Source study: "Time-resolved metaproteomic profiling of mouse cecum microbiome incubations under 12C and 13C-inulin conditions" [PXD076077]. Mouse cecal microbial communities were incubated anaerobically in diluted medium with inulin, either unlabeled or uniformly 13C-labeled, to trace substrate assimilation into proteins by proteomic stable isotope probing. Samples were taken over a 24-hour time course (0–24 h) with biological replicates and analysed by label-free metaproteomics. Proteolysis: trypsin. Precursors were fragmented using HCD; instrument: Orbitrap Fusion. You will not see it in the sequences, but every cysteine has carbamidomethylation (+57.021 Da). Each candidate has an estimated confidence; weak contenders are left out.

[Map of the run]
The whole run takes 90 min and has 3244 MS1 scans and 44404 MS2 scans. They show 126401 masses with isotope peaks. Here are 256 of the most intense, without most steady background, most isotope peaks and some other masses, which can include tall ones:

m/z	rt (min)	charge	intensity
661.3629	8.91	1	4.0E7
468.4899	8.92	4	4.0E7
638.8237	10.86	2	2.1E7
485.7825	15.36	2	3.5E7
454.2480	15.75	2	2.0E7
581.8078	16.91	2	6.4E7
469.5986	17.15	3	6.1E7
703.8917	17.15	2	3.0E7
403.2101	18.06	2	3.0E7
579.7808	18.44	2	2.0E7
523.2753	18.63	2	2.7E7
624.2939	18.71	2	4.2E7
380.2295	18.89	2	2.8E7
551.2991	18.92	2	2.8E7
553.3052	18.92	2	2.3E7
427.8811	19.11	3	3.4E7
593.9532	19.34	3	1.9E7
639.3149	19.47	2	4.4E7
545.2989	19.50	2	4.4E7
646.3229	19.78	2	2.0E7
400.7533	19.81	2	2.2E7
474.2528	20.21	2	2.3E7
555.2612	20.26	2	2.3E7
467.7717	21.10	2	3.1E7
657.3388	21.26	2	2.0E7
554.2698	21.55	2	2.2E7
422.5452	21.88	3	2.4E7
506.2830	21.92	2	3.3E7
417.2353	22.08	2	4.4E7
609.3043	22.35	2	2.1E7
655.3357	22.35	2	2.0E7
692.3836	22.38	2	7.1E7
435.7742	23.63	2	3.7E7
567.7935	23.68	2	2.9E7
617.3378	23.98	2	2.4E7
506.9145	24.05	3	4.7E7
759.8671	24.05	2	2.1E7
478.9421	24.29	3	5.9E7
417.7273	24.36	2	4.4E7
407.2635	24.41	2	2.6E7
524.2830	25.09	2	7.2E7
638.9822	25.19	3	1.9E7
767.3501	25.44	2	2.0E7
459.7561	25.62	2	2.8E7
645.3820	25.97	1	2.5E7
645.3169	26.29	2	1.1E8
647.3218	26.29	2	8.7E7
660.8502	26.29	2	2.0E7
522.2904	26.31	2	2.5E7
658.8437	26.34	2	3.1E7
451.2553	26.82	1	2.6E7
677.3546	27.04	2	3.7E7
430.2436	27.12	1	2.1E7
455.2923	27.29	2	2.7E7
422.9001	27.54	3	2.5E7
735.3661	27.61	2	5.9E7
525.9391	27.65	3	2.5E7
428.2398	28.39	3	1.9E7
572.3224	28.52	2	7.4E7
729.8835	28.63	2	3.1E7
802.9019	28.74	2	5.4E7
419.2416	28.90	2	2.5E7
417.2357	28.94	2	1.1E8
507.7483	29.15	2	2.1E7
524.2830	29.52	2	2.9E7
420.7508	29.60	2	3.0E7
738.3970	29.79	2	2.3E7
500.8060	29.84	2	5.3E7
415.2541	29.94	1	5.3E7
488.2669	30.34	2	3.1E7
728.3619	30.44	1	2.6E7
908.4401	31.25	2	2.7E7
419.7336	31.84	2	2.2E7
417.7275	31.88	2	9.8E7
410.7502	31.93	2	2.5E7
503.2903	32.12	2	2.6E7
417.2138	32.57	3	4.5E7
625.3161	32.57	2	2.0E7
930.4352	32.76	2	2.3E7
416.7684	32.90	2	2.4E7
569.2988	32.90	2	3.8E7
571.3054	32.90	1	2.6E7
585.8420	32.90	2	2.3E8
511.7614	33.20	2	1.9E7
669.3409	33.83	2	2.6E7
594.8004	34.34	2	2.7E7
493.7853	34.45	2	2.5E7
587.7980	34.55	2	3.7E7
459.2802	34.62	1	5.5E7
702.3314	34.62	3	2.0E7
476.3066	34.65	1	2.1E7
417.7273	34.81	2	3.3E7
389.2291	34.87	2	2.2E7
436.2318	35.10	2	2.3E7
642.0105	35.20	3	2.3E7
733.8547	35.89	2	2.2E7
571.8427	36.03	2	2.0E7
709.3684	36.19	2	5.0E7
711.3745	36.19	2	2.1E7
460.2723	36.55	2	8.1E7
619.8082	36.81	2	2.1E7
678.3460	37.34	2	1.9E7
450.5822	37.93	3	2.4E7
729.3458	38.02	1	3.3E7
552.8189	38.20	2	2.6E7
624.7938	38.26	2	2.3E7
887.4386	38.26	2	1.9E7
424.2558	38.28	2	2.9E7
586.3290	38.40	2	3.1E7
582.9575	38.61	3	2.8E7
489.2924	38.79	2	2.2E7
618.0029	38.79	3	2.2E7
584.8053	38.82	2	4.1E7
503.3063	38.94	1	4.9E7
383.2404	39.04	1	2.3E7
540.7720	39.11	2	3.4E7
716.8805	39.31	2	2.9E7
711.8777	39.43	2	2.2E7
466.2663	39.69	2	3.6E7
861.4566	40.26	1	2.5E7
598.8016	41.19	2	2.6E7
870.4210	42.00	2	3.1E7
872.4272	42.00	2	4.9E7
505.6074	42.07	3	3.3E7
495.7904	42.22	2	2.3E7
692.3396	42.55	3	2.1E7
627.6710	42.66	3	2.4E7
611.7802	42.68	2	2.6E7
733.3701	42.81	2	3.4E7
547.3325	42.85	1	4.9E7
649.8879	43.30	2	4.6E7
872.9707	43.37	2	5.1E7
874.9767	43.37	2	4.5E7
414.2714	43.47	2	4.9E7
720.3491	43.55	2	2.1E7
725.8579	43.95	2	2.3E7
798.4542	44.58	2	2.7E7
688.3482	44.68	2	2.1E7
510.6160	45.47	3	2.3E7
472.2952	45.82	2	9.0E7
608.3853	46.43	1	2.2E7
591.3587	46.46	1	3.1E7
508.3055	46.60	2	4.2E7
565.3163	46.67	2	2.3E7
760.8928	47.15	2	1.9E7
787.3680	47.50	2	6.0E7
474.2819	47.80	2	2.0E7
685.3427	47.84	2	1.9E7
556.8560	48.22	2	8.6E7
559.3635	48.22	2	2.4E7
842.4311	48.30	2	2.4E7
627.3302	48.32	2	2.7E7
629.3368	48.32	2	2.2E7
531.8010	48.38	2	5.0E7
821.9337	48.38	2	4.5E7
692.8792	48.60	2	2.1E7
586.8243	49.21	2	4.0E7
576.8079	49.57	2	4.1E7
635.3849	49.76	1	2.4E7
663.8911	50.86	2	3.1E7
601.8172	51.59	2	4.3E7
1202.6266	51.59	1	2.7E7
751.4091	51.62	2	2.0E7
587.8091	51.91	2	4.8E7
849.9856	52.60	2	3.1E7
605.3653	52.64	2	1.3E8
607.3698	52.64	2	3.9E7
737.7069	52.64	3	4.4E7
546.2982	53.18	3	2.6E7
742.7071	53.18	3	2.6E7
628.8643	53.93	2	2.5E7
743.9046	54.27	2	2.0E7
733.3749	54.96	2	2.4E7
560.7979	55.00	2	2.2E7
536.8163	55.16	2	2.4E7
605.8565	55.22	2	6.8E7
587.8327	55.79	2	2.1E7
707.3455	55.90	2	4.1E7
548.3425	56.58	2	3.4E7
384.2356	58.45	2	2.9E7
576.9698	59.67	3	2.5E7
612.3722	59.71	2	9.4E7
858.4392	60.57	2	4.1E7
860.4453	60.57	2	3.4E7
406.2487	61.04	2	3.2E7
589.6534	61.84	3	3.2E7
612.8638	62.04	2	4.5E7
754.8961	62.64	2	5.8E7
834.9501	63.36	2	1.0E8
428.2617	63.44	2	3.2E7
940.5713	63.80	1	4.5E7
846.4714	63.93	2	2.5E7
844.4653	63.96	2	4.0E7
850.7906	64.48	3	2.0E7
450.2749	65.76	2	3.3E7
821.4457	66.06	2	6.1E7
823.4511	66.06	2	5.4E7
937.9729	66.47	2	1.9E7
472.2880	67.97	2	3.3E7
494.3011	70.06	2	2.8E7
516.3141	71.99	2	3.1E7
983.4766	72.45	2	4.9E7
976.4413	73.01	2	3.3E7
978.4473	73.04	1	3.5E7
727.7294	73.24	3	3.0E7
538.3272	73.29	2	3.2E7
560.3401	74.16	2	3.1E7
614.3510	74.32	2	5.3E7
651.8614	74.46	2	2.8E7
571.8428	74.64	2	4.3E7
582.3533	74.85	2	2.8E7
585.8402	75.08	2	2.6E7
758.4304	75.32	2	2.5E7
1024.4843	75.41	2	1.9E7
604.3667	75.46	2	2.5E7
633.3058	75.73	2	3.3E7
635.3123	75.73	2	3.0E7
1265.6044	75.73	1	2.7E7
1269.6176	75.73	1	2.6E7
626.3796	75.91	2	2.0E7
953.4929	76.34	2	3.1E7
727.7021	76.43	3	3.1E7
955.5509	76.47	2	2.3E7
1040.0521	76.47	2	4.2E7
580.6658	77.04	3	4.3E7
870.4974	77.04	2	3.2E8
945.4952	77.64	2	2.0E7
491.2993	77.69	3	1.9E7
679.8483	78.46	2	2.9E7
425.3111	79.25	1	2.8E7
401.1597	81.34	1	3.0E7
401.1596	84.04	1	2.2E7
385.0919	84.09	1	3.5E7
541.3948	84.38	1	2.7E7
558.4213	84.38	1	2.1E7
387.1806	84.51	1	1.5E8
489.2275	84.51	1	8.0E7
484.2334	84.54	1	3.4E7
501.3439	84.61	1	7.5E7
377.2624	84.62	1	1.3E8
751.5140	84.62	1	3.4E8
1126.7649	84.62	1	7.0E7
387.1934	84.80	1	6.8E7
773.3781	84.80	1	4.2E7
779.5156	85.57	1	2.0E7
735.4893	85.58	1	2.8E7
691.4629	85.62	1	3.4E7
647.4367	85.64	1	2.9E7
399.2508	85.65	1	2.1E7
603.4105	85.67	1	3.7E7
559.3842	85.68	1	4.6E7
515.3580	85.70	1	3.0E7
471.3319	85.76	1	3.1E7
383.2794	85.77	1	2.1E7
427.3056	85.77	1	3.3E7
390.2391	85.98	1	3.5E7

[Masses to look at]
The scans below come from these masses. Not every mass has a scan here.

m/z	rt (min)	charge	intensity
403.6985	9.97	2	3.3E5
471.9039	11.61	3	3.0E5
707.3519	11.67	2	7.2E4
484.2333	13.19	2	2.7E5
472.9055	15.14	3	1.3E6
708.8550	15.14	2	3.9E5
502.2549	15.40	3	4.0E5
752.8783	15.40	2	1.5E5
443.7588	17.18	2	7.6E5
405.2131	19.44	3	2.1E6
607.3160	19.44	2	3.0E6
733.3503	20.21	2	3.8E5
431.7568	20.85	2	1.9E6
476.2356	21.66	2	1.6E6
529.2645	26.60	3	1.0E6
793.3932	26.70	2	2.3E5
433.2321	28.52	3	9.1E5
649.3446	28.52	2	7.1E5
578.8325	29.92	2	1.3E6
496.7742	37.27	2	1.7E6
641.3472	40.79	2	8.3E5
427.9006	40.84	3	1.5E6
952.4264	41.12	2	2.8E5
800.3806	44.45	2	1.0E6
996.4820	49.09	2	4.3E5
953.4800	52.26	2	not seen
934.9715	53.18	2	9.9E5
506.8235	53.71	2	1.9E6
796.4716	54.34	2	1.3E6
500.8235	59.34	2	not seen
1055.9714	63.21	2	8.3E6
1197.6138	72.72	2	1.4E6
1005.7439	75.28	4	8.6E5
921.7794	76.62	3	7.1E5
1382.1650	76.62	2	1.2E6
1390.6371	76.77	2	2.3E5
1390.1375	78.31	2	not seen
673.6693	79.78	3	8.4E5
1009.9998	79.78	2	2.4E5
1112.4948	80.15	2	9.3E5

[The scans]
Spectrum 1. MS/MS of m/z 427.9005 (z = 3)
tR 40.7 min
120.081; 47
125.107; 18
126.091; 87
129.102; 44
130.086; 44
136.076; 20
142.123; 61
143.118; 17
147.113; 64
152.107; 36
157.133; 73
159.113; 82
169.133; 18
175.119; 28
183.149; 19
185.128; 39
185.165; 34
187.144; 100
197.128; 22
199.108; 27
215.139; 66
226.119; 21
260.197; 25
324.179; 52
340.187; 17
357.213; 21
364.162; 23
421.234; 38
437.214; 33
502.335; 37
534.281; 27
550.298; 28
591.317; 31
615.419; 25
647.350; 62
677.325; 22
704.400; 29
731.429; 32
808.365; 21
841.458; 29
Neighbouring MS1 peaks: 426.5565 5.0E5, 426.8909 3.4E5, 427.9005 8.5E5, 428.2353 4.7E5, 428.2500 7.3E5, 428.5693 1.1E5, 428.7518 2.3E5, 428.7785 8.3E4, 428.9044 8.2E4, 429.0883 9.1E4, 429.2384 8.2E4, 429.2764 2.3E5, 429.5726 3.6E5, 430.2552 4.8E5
Assignments:
m/z 147.113: y1
m/z 260.197: y2
m/z 591.317: y5
m/z 704.400: y6
m/z 841.458: y7
m/z 421.234: y7²⁺
m/z 534.281: y9²⁺
m/z 215.139: b2
m/z 129.102: y1-H2O
m/z 130.086: y1-NH3
m/z 197.128: b2-H2O
m/z 187.144: a2
m/z 364.162: int PEH
m/z 677.325: int PEHLAE
Best candidate: LTPEHLAEMIK
Confidence: very high, 99%

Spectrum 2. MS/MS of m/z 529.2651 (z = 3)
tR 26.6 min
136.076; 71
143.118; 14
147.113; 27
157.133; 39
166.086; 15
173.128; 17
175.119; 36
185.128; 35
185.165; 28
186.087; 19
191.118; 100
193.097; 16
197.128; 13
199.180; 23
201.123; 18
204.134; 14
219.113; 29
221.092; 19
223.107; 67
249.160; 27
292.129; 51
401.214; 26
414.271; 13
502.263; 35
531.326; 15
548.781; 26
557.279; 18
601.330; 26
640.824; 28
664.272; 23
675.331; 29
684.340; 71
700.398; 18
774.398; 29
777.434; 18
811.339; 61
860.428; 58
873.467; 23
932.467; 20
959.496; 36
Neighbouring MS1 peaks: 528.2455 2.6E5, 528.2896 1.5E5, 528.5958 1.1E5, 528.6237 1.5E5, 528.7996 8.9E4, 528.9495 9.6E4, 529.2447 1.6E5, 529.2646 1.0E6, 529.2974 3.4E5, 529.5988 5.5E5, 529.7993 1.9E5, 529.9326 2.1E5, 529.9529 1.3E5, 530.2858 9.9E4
Assignments:
m/z 175.119: y1
m/z 401.214: y3
m/z 502.263: y4
m/z 601.330: y5
m/z 700.398: y6
m/z 860.428: y7
m/z 959.496: y8
m/z 548.781: y9²⁺
m/z 640.824: y11²⁺
m/z 684.340: y12²⁺
m/z 219.113: b2
m/z 675.331: y12-H2O²⁺
m/z 191.118: a2
m/z 173.128: int VT-CO
m/z 201.123: int VT
Best candidate: AFSPSHVCVVTPER
Confidence: very high, 99%

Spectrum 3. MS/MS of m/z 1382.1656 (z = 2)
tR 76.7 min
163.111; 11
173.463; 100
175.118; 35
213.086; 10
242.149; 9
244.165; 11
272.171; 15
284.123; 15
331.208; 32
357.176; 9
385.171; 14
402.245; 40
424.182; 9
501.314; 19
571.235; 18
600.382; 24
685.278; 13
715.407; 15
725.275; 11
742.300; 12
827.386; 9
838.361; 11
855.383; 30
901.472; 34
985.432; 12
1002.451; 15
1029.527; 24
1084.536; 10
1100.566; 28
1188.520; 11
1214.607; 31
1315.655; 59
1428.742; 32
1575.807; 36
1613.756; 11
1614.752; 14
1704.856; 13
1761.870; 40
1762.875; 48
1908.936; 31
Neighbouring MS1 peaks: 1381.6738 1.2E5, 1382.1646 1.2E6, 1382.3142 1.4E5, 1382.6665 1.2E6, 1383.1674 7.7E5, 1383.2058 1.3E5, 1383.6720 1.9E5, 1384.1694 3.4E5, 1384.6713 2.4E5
Assignments:
m/z 175.118: y1
m/z 331.208: y3
m/z 402.245: y4
m/z 501.314: y5
m/z 600.382: y6
m/z 715.407: y7
m/z 901.472: y9
m/z 1029.527: y10
m/z 1100.566: y11
m/z 1214.607: y12
m/z 1315.655: y13
m/z 1428.742: y14
m/z 1575.807: y15
m/z 1704.856: y16
m/z 1761.870: y17
m/z 1908.936: y18
m/z 213.086: b2
m/z 284.123: b3
m/z 385.171: b4
m/z 571.235: b6
m/z 685.278: b7
m/z 742.300: b8
m/z 855.383: b9
m/z 1002.451: b10
m/z 1188.520: b12
m/z 424.182: b5-H2O
m/z 725.275: b8-NH3
m/z 838.361: b9-NH3
m/z 985.432: b10-NH3
m/z 357.176: a4
m/z 827.386: a9
m/z 1762.875: y17 iso1
Best candidate: DPATGENGLFGEFLTNAQGEDVVAGVR
Confidence: very high, 99%

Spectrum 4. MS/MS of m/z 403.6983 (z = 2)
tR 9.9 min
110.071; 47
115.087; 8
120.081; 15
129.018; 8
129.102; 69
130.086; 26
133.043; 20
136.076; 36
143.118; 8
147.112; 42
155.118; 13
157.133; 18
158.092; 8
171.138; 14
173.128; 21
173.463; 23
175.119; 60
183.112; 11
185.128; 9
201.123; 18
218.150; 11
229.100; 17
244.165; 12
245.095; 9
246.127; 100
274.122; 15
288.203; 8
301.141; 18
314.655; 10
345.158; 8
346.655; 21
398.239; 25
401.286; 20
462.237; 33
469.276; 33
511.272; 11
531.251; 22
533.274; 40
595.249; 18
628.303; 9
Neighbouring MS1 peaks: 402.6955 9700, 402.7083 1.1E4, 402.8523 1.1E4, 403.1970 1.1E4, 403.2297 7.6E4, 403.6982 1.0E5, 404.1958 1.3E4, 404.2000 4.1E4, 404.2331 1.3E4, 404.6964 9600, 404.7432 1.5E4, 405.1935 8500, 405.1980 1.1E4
Assignments:
m/z 147.112: y1
m/z 218.150: y2
m/z 462.237: y4
m/z 533.274: y5
m/z 274.122: b2
m/z 345.158: b3
m/z 129.102: y1-H2O
m/z 130.086: y1-NH3
m/z 201.123: y2-NH3
m/z 398.239: y4-CH4SO
m/z 469.276: y5-CH4SO
m/z 133.043: a1
m/z 246.127: a2
Best candidate: CLAPM(+15.99)AK
Confidence: high, 95%

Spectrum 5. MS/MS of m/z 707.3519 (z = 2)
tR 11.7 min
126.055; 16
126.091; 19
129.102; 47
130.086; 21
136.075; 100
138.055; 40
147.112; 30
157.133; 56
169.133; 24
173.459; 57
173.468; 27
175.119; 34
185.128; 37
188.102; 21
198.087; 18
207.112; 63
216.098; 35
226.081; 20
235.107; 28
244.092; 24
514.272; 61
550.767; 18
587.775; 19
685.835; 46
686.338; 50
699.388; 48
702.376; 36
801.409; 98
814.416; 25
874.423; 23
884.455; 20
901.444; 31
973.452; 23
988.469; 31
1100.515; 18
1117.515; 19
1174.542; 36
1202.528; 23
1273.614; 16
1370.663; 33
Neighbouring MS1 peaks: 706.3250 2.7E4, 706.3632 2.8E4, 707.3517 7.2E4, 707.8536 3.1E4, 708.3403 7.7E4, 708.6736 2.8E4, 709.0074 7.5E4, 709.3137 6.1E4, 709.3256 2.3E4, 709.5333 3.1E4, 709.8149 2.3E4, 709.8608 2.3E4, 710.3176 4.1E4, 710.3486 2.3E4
Assignments:
m/z 175.119: y1
m/z 884.455: y8
m/z 1100.515: y10
m/z 550.767: y10²⁺
m/z 185.128: b2
m/z 157.133: a2
Best candidate: LAESEGHEVVTSR
Confidence: high, 90%

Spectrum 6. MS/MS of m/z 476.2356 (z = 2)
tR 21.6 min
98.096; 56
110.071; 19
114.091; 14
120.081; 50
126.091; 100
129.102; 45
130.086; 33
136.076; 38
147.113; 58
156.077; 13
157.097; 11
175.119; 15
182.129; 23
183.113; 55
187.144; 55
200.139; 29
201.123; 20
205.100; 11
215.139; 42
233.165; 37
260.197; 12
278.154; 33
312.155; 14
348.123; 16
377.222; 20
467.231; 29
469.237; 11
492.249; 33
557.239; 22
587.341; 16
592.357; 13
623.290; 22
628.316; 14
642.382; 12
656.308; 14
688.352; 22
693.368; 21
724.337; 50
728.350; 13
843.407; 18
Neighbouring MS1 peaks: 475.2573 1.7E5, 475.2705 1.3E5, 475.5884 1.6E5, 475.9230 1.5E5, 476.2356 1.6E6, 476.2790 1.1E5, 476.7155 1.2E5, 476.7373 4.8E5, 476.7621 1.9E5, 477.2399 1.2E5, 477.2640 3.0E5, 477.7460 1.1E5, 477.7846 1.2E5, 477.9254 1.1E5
Assignments:
m/z 147.113: y1
m/z 278.154: y2
m/z 377.222: y3
m/z 492.249: y4
m/z 623.290: y5
m/z 724.337: y6
m/z 129.102: y1-H2O
m/z 130.086: y1-NH3
m/z 312.155: b3-NH3
m/z 557.239: b5-H2O
m/z 656.308: b6-H2O
m/z 200.139: a2
m/z 467.231: precursor-H2O²⁺
m/z 348.123: int TMD
Best candidate: QVTMDVMK
Confidence: very high, 99%

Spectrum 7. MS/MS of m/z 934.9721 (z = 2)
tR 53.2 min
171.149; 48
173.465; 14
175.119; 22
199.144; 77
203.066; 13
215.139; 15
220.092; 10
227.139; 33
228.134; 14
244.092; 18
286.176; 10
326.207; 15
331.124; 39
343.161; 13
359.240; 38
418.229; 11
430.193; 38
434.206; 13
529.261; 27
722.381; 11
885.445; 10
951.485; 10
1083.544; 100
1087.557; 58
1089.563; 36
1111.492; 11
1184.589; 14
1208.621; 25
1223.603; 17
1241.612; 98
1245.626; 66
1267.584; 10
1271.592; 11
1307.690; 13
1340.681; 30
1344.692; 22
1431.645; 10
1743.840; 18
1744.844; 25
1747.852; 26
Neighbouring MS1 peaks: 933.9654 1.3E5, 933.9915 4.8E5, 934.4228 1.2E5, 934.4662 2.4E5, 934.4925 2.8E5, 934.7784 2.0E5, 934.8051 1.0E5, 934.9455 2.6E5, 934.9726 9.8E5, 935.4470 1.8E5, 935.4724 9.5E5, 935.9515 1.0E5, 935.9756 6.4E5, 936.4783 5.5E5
Assignments:
m/z 175.119: y1
m/z 359.240: y3
m/z 722.381: y6
m/z 885.445: y7
m/z 1083.544: y9
m/z 1184.589: y10
m/z 1241.612: y11
m/z 1340.681: y12
m/z 199.144: b2
m/z 286.176: b3
m/z 529.261: b5
m/z 1223.603: y11-H2O
m/z 171.149: a2
m/z 203.066: int SD
m/z 228.134: int QV
m/z 244.092: int DQ
m/z 331.124: int SDQ
m/z 343.161: int DQV
m/z 430.193: int VSDQ
Best candidate: VVSDQVGTPTYTFDLAR
Confidence: very high, 99%

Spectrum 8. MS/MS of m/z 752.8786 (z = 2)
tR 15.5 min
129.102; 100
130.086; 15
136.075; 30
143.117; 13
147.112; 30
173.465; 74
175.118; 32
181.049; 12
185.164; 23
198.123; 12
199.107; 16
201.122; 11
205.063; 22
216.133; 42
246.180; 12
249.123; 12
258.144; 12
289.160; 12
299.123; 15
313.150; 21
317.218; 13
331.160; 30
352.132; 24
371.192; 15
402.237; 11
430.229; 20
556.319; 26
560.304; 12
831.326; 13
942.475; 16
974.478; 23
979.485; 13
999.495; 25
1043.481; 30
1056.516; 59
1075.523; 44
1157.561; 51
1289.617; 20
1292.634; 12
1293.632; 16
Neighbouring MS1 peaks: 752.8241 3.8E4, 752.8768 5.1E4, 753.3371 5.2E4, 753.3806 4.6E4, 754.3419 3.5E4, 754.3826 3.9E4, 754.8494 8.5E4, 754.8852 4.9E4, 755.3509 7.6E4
Assignments:
m/z 147.112: y1
m/z 246.180: y2
m/z 317.218: y3
m/z 560.304: y5
m/z 974.478: y9
m/z 1075.523: y10
m/z 1289.617: y12
m/z 216.133: b2
m/z 331.160: b3
m/z 430.229: b4
m/z 129.102: y1-H2O
m/z 130.086: y1-NH3
m/z 1157.561: y11-NH3
m/z 198.123: b2-H2O
m/z 199.107: b2-NH3
m/z 313.150: b3-H2O
m/z 402.237: a4
Best candidate: SKDVTADEVNEAVK
Confidence: very high, 99%

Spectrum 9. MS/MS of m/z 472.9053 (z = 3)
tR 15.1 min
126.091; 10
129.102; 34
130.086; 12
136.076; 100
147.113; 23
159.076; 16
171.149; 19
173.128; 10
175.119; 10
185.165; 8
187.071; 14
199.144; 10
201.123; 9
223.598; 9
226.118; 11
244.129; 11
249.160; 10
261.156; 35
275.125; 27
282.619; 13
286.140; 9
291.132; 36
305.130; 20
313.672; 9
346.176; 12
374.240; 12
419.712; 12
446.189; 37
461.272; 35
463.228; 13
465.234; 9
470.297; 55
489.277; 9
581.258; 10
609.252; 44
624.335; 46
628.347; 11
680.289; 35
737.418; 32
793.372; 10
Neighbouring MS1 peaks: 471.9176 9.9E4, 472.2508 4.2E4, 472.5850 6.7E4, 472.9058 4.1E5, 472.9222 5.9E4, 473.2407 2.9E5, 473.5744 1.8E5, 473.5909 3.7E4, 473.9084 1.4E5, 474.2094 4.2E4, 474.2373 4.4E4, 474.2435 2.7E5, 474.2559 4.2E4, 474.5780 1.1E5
Assignments:
m/z 147.113: y1
m/z 261.156: y2
m/z 374.240: y3
m/z 461.272: y4
m/z 624.335: y5
m/z 737.418: y6
m/z 275.125: b2
m/z 446.189: b4
m/z 223.598: b4²⁺
m/z 609.252: b5
m/z 305.130: b5²⁺
m/z 680.289: b6
m/z 793.372: b7
m/z 129.102: y1-H2O
m/z 130.086: y1-NH3
m/z 244.129: y2-NH3
m/z 581.258: a5
m/z 173.128: int SL-CO
m/z 201.123: int SL
m/z 136.076: imm. Y
Best candidate: HHGNYALYSLNK
Confidence: very high, 99%

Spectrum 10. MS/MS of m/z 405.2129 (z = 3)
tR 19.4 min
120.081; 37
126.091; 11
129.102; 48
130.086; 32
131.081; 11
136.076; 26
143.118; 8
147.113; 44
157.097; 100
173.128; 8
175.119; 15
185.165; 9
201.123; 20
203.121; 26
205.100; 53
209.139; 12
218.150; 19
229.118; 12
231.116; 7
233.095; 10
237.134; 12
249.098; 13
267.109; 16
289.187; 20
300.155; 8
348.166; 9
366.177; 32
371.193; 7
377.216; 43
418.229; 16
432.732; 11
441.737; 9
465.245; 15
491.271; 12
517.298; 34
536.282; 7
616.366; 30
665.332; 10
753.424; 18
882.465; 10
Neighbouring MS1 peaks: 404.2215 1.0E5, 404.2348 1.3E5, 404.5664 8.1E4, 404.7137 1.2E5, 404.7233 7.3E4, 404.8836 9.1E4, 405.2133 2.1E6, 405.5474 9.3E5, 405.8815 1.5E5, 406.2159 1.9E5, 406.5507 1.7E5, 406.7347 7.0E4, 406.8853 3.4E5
Assignments:
m/z 147.113: y1
m/z 218.150: y2
m/z 289.187: y3
m/z 418.229: y4
m/z 517.298: y5
m/z 616.366: y6
m/z 753.424: y7
m/z 377.216: y7²⁺
m/z 882.465: y8
m/z 441.737: y8²⁺
m/z 491.271: y9²⁺
m/z 233.095: b2
m/z 129.102: y1-H2O
m/z 130.086: y1-NH3
m/z 201.123: y2-NH3
m/z 432.732: y8-H2O²⁺
m/z 205.100: a2
m/z 203.121: int MV-CO
m/z 209.139: int HV-CO
m/z 229.118: int VE
m/z 231.116: int MV
m/z 237.134: int HV
m/z 249.098: int EH-H2O
m/z 267.109: int EH
m/z 300.155: int VEA
m/z 348.166: int VEH-H2O
m/z 366.177: int VEH
m/z 371.193: int VEAA
m/z 465.245: int VEHV
Best candidate: TMVEHVVEAAK
Confidence: very high, 99%

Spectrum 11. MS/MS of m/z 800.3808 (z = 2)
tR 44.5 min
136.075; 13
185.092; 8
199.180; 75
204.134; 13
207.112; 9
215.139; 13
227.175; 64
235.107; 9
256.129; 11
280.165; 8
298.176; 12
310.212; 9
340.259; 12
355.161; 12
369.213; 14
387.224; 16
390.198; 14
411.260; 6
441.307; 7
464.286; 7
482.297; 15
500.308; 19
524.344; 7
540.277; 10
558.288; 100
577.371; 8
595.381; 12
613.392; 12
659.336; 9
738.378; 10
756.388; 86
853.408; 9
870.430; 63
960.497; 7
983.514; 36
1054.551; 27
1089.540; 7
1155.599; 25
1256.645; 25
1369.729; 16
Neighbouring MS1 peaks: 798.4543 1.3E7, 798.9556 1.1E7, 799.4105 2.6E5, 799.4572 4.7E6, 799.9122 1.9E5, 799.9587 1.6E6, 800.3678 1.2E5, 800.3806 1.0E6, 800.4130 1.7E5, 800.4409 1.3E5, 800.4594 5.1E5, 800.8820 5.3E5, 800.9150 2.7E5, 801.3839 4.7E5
Assignments:
m/z 960.497: y8
m/z 1089.540: y9
m/z 235.107: b2
m/z 207.112: a2
m/z 136.075: imm. Y
Best candidate: YAFEESDQEQLLK
Confidence: high, 90%

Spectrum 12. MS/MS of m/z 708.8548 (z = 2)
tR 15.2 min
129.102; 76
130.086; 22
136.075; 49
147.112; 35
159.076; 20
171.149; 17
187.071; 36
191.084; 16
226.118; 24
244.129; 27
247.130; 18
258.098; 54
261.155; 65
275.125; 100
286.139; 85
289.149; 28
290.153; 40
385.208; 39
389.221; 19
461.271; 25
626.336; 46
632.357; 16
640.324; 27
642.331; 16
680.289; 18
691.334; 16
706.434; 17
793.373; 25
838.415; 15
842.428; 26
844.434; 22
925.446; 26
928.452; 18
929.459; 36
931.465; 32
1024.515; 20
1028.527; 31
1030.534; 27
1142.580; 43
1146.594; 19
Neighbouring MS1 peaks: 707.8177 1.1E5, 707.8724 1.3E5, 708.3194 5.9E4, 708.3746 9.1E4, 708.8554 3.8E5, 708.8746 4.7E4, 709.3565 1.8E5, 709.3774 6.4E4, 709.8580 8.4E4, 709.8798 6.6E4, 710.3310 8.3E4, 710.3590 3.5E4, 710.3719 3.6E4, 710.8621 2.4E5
Same neutral mass as scan 9, in a different charge state and at about the same time. Recurring here: scan 9's b2, b6, b7, y1, y2 and y4.
Assignments:
m/z 147.112: y1
m/z 261.155: y2
m/z 461.271: y4
m/z 1142.580: y10
m/z 640.324: y11²⁺
m/z 275.125: b2
m/z 680.289: b6
m/z 793.373: b7
m/z 129.102: y1-H2O
m/z 130.086: y1-NH3
m/z 244.129: y2-NH3
m/z 247.130: a2
m/z 136.075: imm. Y
Best candidate: HHGNYALYSLNK
Confidence: very high, 99%

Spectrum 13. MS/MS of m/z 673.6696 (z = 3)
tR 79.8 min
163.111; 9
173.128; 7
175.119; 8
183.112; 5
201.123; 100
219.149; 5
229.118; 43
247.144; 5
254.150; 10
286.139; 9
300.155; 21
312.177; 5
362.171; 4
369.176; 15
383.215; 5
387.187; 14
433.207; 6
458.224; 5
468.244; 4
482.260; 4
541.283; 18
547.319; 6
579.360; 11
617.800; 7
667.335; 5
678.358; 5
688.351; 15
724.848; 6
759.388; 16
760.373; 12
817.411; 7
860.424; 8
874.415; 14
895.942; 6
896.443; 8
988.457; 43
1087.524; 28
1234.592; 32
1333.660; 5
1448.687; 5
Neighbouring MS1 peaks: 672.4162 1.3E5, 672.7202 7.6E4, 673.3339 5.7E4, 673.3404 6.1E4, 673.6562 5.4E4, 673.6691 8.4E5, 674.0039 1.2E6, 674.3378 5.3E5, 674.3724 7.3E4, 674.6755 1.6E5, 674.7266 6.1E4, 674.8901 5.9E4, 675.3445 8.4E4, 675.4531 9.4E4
Assignments:
m/z 175.119: y1
m/z 312.177: y2
m/z 383.215: y3
m/z 541.283: y5
m/z 688.351: y6
m/z 759.388: y7
m/z 874.415: y8
m/z 988.457: y9
m/z 1087.524: y10
m/z 1234.592: y11
m/z 617.800: y11²⁺
m/z 1333.660: y12
m/z 667.335: y12²⁺
m/z 1448.687: y13
m/z 724.848: y13²⁺
m/z 760.373: y14²⁺
m/z 860.424: y16²⁺
m/z 895.942: y17²⁺
m/z 229.118: b2
m/z 300.155: b3
m/z 387.187: b4
m/z 369.176: b4-H2O
m/z 482.260: b5-H2O
m/z 201.123: a2
m/z 219.149: int VF-CO
m/z 247.144: int VF
m/z 286.139: int ADV
m/z 362.171: int DVF
m/z 433.207: int ADVF
m/z 896.443: y17²⁺ iso1
Best candidate: DLASIADVFVNDAFGTAHR
Confidence: very high, 99%

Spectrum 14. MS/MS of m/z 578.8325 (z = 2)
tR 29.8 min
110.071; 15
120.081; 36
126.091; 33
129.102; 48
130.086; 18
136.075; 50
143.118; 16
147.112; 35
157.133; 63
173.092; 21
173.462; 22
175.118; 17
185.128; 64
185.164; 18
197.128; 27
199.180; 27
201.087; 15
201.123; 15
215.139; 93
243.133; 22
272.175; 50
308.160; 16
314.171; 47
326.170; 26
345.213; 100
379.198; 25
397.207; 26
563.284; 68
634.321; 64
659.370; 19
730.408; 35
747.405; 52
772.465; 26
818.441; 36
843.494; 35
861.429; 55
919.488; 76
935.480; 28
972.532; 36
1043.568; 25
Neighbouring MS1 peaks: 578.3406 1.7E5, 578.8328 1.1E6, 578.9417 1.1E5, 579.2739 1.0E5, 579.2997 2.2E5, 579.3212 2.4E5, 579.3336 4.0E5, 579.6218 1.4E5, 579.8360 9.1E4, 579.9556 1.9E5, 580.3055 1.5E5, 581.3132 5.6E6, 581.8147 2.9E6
Assignments:
m/z 147.112: y1
m/z 345.213: y3
m/z 659.370: y6
m/z 730.408: y7
m/z 843.494: y8
m/z 972.532: y9
m/z 1043.568: y10
m/z 185.128: b2
m/z 314.171: b3
m/z 129.102: y1-H2O
m/z 130.086: y1-NH3
m/z 157.133: a2
Best candidate: IAELANSIPTK
Confidence: very high, 99%

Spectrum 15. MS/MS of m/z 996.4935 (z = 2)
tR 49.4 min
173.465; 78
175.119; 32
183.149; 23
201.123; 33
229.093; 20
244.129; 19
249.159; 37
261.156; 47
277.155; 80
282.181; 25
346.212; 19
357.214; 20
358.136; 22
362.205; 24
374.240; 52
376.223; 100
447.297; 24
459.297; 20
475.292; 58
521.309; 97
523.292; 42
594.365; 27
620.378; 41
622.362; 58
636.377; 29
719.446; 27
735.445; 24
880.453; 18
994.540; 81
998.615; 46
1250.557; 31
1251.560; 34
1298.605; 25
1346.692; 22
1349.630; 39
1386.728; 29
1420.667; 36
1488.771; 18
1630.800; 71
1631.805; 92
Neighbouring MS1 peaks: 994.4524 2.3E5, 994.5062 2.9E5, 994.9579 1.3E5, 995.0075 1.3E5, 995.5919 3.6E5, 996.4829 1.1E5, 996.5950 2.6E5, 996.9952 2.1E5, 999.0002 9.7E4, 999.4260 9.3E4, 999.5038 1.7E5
Assignments:
m/z 362.205: y4
m/z 1346.692: y13
m/z 1630.800: b14
m/z 201.123: y2-NH3
m/z 1631.805: b14 iso1
Best candidate: NFQQQASQLTDQIQSGAK
Confidence: low, 60%

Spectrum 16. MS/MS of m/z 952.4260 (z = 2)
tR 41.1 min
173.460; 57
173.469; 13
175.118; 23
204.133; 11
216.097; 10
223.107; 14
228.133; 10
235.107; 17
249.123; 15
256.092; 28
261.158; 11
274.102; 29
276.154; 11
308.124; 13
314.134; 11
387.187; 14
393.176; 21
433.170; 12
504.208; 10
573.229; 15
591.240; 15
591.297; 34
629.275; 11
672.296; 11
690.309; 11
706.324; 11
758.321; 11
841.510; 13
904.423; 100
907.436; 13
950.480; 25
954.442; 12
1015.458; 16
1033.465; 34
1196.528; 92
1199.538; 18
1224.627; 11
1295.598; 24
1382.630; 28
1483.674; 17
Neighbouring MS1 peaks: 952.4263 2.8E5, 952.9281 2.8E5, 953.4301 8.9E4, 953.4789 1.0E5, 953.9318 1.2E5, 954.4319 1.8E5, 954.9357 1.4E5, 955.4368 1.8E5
Assignments:
m/z 276.154: y2
m/z 591.297: y5
m/z 706.324: y6
m/z 904.423: y8
m/z 1033.465: y9
m/z 1196.528: y10
m/z 1295.598: y11
m/z 1382.630: y12
m/z 1483.674: y13
m/z 274.102: b3
m/z 387.187: y3-H2O
m/z 1015.458: y9-H2O
m/z 256.092: b3-H2O
m/z 504.208: b5-H2O
m/z 591.240: b6-H2O
m/z 690.309: b7-H2O
m/z 249.123: int FT
m/z 314.134: int PTD
m/z 629.275: int PTDSVE
Best candidate: ASDFTSVYEPTDSVEEK
Confidence: very high, 99%

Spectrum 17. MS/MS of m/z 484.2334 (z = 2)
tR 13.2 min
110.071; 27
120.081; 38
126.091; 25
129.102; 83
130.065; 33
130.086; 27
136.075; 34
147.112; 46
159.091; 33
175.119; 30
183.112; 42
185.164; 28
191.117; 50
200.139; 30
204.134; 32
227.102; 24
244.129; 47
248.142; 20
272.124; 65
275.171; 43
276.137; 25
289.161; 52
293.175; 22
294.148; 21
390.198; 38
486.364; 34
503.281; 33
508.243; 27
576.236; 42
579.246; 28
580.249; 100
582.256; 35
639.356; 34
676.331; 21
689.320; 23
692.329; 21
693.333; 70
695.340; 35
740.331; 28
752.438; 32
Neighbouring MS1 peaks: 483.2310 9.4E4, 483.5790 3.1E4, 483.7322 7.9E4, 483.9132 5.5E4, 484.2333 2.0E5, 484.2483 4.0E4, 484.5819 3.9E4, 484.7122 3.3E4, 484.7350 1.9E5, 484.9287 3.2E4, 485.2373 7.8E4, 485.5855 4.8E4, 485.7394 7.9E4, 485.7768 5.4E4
Against scan 6, the neutral mass is about 16.00 Da heavier. The peaks in common include scan 6's y1. Shifted by that mass: that scan's y2 to 294.148, y4 to 508.243, y6 to 740.331.
Assignments:
m/z 147.112: y1
m/z 294.148: y2
m/z 508.243: y4
m/z 740.331: y6
m/z 129.102: y1-H2O
m/z 130.086: y1-NH3
m/z 276.137: y2-H2O
m/z 676.331: y6-CH4SO
m/z 200.139: a2
Best candidate: QVTMDVM(+15.99)K
Confidence: high, 85%

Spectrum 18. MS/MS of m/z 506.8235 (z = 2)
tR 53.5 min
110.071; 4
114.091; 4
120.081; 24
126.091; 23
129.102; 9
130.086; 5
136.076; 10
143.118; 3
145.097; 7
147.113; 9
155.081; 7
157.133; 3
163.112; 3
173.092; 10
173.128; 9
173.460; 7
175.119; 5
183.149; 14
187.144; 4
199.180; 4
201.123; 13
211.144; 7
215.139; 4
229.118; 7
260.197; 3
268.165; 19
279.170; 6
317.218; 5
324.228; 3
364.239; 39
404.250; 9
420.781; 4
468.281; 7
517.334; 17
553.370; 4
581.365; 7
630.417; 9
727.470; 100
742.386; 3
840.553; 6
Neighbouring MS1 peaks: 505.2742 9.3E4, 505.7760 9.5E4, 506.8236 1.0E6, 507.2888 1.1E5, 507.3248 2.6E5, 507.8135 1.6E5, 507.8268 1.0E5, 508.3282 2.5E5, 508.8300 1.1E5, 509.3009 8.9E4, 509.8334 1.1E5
Assignments:
m/z 147.113: y1
m/z 260.197: y2
m/z 317.218: y3
m/z 404.250: y4
m/z 517.334: y5
m/z 630.417: y6
m/z 727.470: y7
m/z 364.239: y7²⁺
m/z 840.553: y8
m/z 420.781: y8²⁺
m/z 173.092: b2
m/z 129.102: y1-H2O
m/z 130.086: y1-NH3
m/z 155.081: b2-H2O
m/z 268.165: b3-H2O
m/z 145.097: a2
m/z 173.128: int LS-CO
m/z 183.149: int IP-CO
m/z 187.144: int TI-CO
m/z 201.123: int LS
m/z 211.144: int IP
m/z 215.139: int TI
m/z 324.228: int IPI
m/z 468.281: int PILSG
m/z 581.365: int PILSGI
Best candidate: ATIPILSGIK
Confidence: very high, 99%

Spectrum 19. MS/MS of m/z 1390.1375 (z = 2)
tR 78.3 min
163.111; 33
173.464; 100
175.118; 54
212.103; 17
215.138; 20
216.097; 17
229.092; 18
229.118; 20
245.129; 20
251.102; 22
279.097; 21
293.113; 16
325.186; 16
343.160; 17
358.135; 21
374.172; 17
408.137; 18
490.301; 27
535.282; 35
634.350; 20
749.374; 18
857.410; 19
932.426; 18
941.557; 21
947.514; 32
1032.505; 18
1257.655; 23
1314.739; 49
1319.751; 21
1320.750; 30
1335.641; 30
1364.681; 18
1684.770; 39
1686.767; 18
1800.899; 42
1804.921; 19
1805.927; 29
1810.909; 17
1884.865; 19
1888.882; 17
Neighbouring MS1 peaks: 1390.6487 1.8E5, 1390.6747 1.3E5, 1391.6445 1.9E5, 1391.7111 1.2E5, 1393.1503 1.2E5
Assignments:
m/z 175.118: y1
m/z 535.282: y5
m/z 634.350: y6
m/z 749.374: y7
m/z 947.514: y9
m/z 1335.641: y13
m/z 1684.770: y16
m/z 1884.865: y18
m/z 279.097: b2
m/z 408.137: b3
m/z 251.102: a2
Best candidate: DYEVGSEITVDSFSEGDVVDVTGTTR at M+2
Confidence: high, 90%

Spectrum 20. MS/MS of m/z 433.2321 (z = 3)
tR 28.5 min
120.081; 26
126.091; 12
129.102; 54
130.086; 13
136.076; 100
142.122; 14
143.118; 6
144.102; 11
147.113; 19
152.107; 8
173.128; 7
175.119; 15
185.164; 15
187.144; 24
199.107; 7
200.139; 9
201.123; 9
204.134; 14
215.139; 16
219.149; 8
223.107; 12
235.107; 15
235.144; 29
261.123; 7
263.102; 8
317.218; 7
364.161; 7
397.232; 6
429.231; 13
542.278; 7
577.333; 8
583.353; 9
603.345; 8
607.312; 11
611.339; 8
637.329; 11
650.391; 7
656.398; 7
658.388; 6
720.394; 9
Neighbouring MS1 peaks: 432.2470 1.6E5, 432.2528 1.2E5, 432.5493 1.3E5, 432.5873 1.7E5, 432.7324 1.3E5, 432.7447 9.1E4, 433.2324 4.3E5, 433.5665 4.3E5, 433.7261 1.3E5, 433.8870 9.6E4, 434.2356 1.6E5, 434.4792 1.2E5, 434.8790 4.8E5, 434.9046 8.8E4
Against scan 1, this peptide measures about 15.99 Da heavier. Recurring here: scan 1's b2 and y1. Moved by the same mass, divided by the ion's charge: that scan's y5 to 607.312, y6 to 720.394, y7²⁺ to 429.231, y9²⁺ to 542.278.
Assignments:
m/z 147.113: y1
m/z 607.312: y5
m/z 720.394: y6
m/z 429.231: y7²⁺
m/z 542.278: y9²⁺
m/z 215.139: b2
m/z 129.102: y1-H2O
m/z 130.086: y1-NH3
m/z 656.398: y6-CH4SO
m/z 397.232: y7-CH4SO²⁺
m/z 187.144: a2
Best candidate: LTPEHLAEM(+15.99)IK
Confidence: very high, 99%

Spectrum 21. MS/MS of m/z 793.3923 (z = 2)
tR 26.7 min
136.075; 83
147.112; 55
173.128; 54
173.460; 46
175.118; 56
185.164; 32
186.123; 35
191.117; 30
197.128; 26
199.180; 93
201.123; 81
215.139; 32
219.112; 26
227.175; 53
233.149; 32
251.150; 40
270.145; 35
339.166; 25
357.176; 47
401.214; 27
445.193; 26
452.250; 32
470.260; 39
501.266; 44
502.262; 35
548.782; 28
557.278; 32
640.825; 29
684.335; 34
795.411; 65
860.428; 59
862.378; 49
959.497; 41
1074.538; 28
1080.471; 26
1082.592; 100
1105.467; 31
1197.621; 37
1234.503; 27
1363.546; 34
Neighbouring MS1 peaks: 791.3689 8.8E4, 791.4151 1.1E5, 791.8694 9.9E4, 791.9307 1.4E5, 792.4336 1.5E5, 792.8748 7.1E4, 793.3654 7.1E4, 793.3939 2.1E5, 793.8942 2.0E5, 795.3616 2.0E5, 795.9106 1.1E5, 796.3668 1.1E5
The same neutral mass as scan 2, at another charge and at about the same time. The peaks in common include scan 2's y1, y3, y4, y7, y8, y9²⁺, y11²⁺ and y12²⁺.
Assignments:
m/z 175.118: y1
m/z 401.214: y3
m/z 502.262: y4
m/z 860.428: y7
m/z 959.497: y8
m/z 548.782: y9²⁺
m/z 640.825: y11²⁺
m/z 684.335: y12²⁺
m/z 219.112: b2
m/z 191.117: a2
Best candidate: AFSPSHVCVVTPER
Confidence: very high, 99%

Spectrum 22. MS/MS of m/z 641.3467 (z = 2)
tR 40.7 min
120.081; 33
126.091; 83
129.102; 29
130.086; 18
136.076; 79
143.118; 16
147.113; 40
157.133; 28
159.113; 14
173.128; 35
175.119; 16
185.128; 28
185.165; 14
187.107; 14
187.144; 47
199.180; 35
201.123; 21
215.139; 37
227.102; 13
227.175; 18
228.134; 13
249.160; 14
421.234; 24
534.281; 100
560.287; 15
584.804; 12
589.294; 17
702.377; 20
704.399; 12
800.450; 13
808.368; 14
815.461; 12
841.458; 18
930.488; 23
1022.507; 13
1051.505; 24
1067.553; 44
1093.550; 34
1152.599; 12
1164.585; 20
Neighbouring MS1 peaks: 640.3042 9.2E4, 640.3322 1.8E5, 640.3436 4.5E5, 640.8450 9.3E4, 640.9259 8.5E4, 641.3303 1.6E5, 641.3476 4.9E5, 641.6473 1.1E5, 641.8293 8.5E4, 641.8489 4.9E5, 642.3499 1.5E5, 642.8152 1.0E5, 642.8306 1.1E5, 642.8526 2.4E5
Same neutral mass as scan 1, in a different charge state and at about the same time. The peaks in common include that scan's b2, y1, y6, y7, y7²⁺ and y9²⁺.
Assignments:
m/z 147.113: y1
m/z 704.399: y6
m/z 841.458: y7
m/z 421.234: y7²⁺
m/z 1067.553: y9
m/z 534.281: y9²⁺
m/z 584.804: y10²⁺
m/z 215.139: b2
m/z 129.102: y1-H2O
m/z 130.086: y1-NH3
m/z 560.287: b5-H2O
m/z 187.144: a2
Best candidate: LTPEHLAEMIK
Confidence: very high, 99%

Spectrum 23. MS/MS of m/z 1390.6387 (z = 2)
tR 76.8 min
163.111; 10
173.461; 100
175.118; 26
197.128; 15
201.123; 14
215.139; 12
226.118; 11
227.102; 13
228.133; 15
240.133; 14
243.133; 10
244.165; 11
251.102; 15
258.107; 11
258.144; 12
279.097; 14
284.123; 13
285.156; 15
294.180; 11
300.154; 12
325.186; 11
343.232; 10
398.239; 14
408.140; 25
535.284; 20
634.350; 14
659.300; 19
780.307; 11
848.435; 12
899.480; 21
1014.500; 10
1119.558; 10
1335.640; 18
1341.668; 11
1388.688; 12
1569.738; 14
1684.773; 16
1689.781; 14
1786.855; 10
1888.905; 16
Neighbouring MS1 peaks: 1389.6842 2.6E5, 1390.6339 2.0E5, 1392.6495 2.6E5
Assignments:
m/z 175.118: y1
m/z 535.284: y5
m/z 634.350: y6
m/z 848.435: y8
m/z 1119.558: y11
m/z 1335.640: y13
m/z 1569.738: y15
m/z 1684.773: y16
m/z 279.097: b2
m/z 408.140: b3
m/z 780.307: b7
m/z 251.102: a2
m/z 240.133: int VTG-H2O
m/z 258.144: int VTG
Best candidate: DYEVGSEITVDSFSEGDVVDVTGTTR at M+3
Confidence: high, 90%

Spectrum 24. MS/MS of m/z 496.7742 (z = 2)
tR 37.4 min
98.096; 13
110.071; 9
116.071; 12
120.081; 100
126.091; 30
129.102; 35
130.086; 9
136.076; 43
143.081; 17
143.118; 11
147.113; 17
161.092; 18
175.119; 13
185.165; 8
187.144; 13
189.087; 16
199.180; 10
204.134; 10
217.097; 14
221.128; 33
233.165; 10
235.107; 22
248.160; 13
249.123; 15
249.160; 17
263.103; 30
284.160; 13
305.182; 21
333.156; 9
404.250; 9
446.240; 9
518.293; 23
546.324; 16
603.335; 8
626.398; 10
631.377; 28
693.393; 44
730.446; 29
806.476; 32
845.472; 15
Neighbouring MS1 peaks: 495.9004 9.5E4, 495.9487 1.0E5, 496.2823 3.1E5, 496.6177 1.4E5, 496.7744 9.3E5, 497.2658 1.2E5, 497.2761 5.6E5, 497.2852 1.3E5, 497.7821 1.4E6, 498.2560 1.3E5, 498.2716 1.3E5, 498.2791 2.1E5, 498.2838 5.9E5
Assignments:
m/z 147.113: y1
m/z 204.134: y2
m/z 305.182: y3
m/z 404.250: y4
m/z 518.293: y5
m/z 631.377: y6
m/z 730.446: y7
m/z 845.472: y8
m/z 263.103: b2
m/z 129.102: y1-H2O
m/z 130.086: y1-NH3
m/z 235.107: a2
m/z 120.081: imm. F
Best candidate: FDVINVTGK
Confidence: very high, 99%

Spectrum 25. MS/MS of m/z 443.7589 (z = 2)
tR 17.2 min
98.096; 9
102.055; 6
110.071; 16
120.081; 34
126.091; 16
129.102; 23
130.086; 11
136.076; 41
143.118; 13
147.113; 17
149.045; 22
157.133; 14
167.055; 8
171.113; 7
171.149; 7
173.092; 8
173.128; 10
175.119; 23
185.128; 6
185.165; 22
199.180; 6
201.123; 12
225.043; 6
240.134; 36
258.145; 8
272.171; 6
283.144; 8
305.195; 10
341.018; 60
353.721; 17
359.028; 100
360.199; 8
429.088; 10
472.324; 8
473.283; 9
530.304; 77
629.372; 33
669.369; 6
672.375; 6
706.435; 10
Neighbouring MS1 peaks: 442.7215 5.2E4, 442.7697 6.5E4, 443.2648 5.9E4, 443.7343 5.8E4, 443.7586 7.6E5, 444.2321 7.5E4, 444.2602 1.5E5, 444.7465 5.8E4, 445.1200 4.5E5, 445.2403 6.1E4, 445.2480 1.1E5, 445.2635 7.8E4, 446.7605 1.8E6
Assignments:
m/z 175.119: y1
m/z 360.199: y3
m/z 473.283: y4
m/z 530.304: y5
m/z 629.372: y6
m/z 258.145: b3
m/z 240.134: b3-H2O
Best candidate: GSLVGIQGR
Confidence: very high, 99%

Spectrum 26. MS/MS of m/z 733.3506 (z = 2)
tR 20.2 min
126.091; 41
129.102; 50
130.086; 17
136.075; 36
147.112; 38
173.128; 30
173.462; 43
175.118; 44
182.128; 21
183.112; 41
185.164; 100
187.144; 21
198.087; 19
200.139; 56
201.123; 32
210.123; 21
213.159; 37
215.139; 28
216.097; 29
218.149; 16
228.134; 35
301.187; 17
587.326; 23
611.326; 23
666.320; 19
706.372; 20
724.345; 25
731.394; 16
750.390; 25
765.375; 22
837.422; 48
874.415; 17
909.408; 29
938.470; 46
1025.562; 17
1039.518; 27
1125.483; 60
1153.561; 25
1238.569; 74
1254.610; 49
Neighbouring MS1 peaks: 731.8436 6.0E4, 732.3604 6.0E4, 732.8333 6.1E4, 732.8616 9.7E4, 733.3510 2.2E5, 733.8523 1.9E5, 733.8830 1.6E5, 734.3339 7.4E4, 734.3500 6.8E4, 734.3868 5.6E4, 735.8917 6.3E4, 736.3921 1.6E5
Assignments:
m/z 175.118: y1
m/z 666.320: y5
m/z 909.408: y7
m/z 1125.483: y9
m/z 1238.569: y10
m/z 228.134: b2
m/z 210.123: b2-H2O
m/z 200.139: a2
m/z 724.345: precursor-H2O²⁺
m/z 136.075: imm. Y
Best candidate: QVLSENEYQEAR
Confidence: high, 90%

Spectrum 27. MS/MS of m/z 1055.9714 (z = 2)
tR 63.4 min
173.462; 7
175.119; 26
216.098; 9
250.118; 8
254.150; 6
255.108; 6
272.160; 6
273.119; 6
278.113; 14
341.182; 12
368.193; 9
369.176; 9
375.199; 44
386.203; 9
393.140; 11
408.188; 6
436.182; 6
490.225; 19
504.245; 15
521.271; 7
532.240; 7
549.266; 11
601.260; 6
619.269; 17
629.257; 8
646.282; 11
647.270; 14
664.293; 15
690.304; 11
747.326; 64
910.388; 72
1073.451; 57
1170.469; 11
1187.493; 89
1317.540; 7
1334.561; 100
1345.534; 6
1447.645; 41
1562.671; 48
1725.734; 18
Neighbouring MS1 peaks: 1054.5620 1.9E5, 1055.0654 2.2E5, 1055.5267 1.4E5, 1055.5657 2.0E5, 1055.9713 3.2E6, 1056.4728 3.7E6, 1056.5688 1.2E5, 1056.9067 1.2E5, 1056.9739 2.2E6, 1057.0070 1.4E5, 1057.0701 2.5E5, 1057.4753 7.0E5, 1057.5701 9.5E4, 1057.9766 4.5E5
Assignments:
m/z 175.119: y1
m/z 375.199: y3
m/z 490.225: y4
m/z 619.269: y5
m/z 690.304: y6
m/z 747.326: y7
m/z 910.388: y8
m/z 1073.451: y9
m/z 1187.493: y10
m/z 1334.561: y11
m/z 1447.645: y12
m/z 1562.671: y13
m/z 1725.734: y14
m/z 272.160: b3
m/z 386.203: b4
m/z 549.266: b5
m/z 664.293: b6
m/z 601.260: y5-H2O
m/z 1170.469: y10-NH3
m/z 1317.540: y11-NH3
m/z 254.150: b3-H2O
m/z 368.193: b4-H2O
m/z 369.176: b4-NH3
m/z 532.240: b5-NH3
m/z 646.282: b6-H2O
m/z 647.270: b6-NH3
m/z 521.271: a5
m/z 216.098: int TN
m/z 250.118: int NY-CO
m/z 255.108: int GTN-H2O
m/z 273.119: int GTN
m/z 278.113: int NY
m/z 393.140: int NYD
m/z 436.182: int GTNY
Best candidate: LGTNYDLFNYYGAEDAER
Confidence: very high, 99%

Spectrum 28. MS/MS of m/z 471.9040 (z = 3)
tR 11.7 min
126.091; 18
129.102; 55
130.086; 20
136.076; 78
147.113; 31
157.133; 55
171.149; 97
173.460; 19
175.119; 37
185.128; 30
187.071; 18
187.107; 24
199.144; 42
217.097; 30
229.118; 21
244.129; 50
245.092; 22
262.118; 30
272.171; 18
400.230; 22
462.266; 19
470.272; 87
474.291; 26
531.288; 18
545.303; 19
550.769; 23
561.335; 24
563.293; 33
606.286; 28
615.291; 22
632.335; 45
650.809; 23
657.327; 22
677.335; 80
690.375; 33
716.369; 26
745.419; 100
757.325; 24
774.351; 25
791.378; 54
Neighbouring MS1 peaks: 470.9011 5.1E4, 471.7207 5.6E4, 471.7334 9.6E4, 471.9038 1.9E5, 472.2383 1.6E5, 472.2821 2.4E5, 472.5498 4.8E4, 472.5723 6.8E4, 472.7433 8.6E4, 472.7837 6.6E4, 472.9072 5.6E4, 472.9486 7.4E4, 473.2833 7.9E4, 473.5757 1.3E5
The same neutral mass as scan 5, in a different charge state and at about the same time. The peaks in common include that scan's b2, y1 and y10²⁺.
Assignments:
m/z 175.119: y1
m/z 462.266: y4
m/z 561.335: y5
m/z 690.375: y6
m/z 550.769: y10²⁺
m/z 615.291: y11²⁺
m/z 650.809: y12²⁺
m/z 185.128: b2
m/z 606.286: y11-H2O²⁺
m/z 157.133: a2
Best candidate: LAESEGHEVVTSR
Confidence: very high, 99%

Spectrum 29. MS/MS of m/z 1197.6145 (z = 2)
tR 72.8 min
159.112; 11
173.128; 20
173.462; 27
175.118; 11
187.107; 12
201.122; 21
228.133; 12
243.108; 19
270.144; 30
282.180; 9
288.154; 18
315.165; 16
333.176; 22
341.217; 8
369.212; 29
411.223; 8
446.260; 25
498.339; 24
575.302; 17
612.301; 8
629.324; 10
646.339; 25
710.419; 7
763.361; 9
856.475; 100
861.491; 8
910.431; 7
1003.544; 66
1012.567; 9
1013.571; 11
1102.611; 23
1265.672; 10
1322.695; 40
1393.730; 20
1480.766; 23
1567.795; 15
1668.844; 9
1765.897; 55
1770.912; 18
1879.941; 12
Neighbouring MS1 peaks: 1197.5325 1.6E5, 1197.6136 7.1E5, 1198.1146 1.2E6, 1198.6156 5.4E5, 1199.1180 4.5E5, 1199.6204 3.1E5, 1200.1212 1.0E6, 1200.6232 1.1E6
Assignments:
m/z 333.176: y3
m/z 446.260: y4
m/z 575.302: y5
m/z 646.339: y6
m/z 856.475: y8
m/z 1003.544: y9
m/z 1102.611: y10
m/z 1265.672: y11
m/z 1322.695: y12
m/z 1393.730: y13
m/z 1480.766: y14
m/z 1567.795: y15
m/z 1668.844: y16
m/z 1765.897: y17
m/z 1879.941: y18
m/z 201.122: b2
m/z 288.154: b3
m/z 629.324: b6
m/z 315.165: y3-H2O
m/z 270.144: b3-H2O
m/z 369.212: b4-H2O
m/z 612.301: b6-NH3
m/z 173.128: a2
m/z 159.112: int SV-CO
m/z 187.107: int SV
m/z 228.133: int VQ
m/z 243.108: int QN
m/z 282.180: int PIA
m/z 411.223: int PIAE
Best candidate: SISVQNPTSSAGYVFPIAELGEK
Confidence: very high, 99%

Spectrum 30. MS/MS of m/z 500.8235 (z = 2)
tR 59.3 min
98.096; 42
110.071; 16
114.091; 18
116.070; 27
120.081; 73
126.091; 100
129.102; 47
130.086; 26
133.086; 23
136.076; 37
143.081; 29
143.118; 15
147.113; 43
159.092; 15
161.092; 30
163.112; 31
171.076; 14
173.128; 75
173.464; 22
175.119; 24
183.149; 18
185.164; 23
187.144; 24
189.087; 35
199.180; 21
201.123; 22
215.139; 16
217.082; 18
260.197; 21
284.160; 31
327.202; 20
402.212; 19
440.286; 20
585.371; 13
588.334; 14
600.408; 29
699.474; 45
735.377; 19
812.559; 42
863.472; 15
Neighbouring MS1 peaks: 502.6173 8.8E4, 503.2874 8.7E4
Assignments:
m/z 147.113: y1
m/z 260.197: y2
m/z 600.408: y5
m/z 699.474: y6
m/z 812.559: y7
m/z 189.087: b2
m/z 129.102: y1-H2O
m/z 130.086: y1-NH3
m/z 171.076: b2-H2O
m/z 284.160: b3-H2O
m/z 161.092: a2
m/z 327.202: int LVN
m/z 440.286: int LVNL
Best candidate: STLVNLILK
Confidence: very high, 99%

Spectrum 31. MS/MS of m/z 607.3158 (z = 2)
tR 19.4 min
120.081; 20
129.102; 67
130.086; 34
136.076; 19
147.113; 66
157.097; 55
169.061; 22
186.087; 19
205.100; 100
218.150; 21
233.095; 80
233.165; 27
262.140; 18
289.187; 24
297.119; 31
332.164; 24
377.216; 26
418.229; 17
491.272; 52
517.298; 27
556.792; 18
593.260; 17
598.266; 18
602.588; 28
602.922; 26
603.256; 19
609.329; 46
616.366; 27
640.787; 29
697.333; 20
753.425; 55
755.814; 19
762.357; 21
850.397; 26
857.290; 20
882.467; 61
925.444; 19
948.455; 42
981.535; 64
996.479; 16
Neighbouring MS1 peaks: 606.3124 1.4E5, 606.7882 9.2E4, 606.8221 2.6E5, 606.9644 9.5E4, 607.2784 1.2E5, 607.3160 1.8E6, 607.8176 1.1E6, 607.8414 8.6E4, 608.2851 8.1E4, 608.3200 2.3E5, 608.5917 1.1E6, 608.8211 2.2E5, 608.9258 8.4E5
Same neutral mass as scan 10, in a different charge state and at about the same time. Shared peaks include scan 10's y3, y4, y5, y6, y7, y7²⁺, y8 and y9²⁺.
Assignments:
m/z 147.113: y1
m/z 218.150: y2
m/z 289.187: y3
m/z 418.229: y4
m/z 517.298: y5
m/z 616.366: y6
m/z 753.425: y7
m/z 377.216: y7²⁺
m/z 882.467: y8
m/z 981.535: y9
m/z 491.272: y9²⁺
m/z 556.792: y10²⁺
m/z 233.095: b2
m/z 332.164: b3
m/z 598.266: b5
m/z 697.333: b6
m/z 925.444: b8
m/z 996.479: b9
m/z 129.102: y1-H2O
m/z 130.086: y1-NH3
m/z 205.100: a2
Best candidate: TMVEHVVEAAK
Confidence: very high, 99%

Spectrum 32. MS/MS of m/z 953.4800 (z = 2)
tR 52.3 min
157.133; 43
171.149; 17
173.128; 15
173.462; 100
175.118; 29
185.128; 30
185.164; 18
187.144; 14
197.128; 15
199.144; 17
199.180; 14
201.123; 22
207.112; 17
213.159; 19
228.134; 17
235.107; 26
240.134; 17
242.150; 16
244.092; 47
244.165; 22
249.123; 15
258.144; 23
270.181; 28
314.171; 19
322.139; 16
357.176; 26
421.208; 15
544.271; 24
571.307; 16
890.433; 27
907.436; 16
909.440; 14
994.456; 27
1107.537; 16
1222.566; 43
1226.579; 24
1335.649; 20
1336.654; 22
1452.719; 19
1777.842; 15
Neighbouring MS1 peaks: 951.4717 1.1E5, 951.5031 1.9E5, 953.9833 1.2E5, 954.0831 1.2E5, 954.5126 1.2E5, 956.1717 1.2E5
Assignments:
m/z 994.456: y9
m/z 1107.537: y10
m/z 1222.566: y11
m/z 1335.649: y12
m/z 185.128: b2
m/z 314.171: b3
m/z 571.307: b6
m/z 909.440: y17-NH3²⁺
m/z 157.133: a2
m/z 240.134: int SGL-H2O
m/z 258.144: int SGL
m/z 322.139: int FSS
m/z 1336.654: y12 iso1
Best candidate: ALESGLIDLSHNTFSSSK
Confidence: high, 90%

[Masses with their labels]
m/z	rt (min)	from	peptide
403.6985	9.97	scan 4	CLAPM(+15.99)AK
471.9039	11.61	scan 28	LAESEGHEVVTSR
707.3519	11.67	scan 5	LAESEGHEVVTSR
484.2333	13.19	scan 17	QVTMDVM(+15.99)K
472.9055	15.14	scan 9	HHGNYALYSLNK
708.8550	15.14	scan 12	HHGNYALYSLNK
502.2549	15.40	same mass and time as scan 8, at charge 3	SKDVTADEVNEAVK
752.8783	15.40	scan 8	SKDVTADEVNEAVK
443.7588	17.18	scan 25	GSLVGIQGR
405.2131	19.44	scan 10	TMVEHVVEAAK
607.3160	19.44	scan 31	TMVEHVVEAAK
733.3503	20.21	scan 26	QVLSENEYQEAR
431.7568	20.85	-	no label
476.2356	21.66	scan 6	QVTMDVMK
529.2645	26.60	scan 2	AFSPSHVCVVTPER
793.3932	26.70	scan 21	AFSPSHVCVVTPER
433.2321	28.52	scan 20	LTPEHLAEM(+15.99)IK
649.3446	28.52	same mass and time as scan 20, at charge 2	LTPEHLAEM(+15.99)IK
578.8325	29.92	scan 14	IAELANSIPTK
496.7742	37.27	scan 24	FDVINVTGK
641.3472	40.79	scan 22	LTPEHLAEMIK
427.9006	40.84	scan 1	LTPEHLAEMIK
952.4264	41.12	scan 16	ASDFTSVYEPTDSVEEK
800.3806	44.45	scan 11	YAFEESDQEQLLK
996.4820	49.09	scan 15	NFQQQASQLTDQIQSGAK (uncertain)
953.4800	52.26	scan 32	ALESGLIDLSHNTFSSSK
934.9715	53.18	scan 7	VVSDQVGTPTYTFDLAR
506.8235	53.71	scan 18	ATIPILSGIK
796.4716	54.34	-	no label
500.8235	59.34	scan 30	STLVNLILK
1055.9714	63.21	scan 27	LGTNYDLFNYYGAEDAER
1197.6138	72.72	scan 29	SISVQNPTSSAGYVFPIAELGEK
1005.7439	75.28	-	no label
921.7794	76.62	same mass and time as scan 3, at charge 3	DPATGENGLFGEFLTNAQGEDVVAGVR
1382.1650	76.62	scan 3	DPATGENGLFGEFLTNAQGEDVVAGVR
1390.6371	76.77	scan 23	DYEVGSEITVDSFSEGDVVDVTGTTR at M+3
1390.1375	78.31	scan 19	DYEVGSEITVDSFSEGDVVDVTGTTR at M+2
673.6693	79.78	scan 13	DLASIADVFVNDAFGTAHR
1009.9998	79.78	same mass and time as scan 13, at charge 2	DLASIADVFVNDAFGTAHR
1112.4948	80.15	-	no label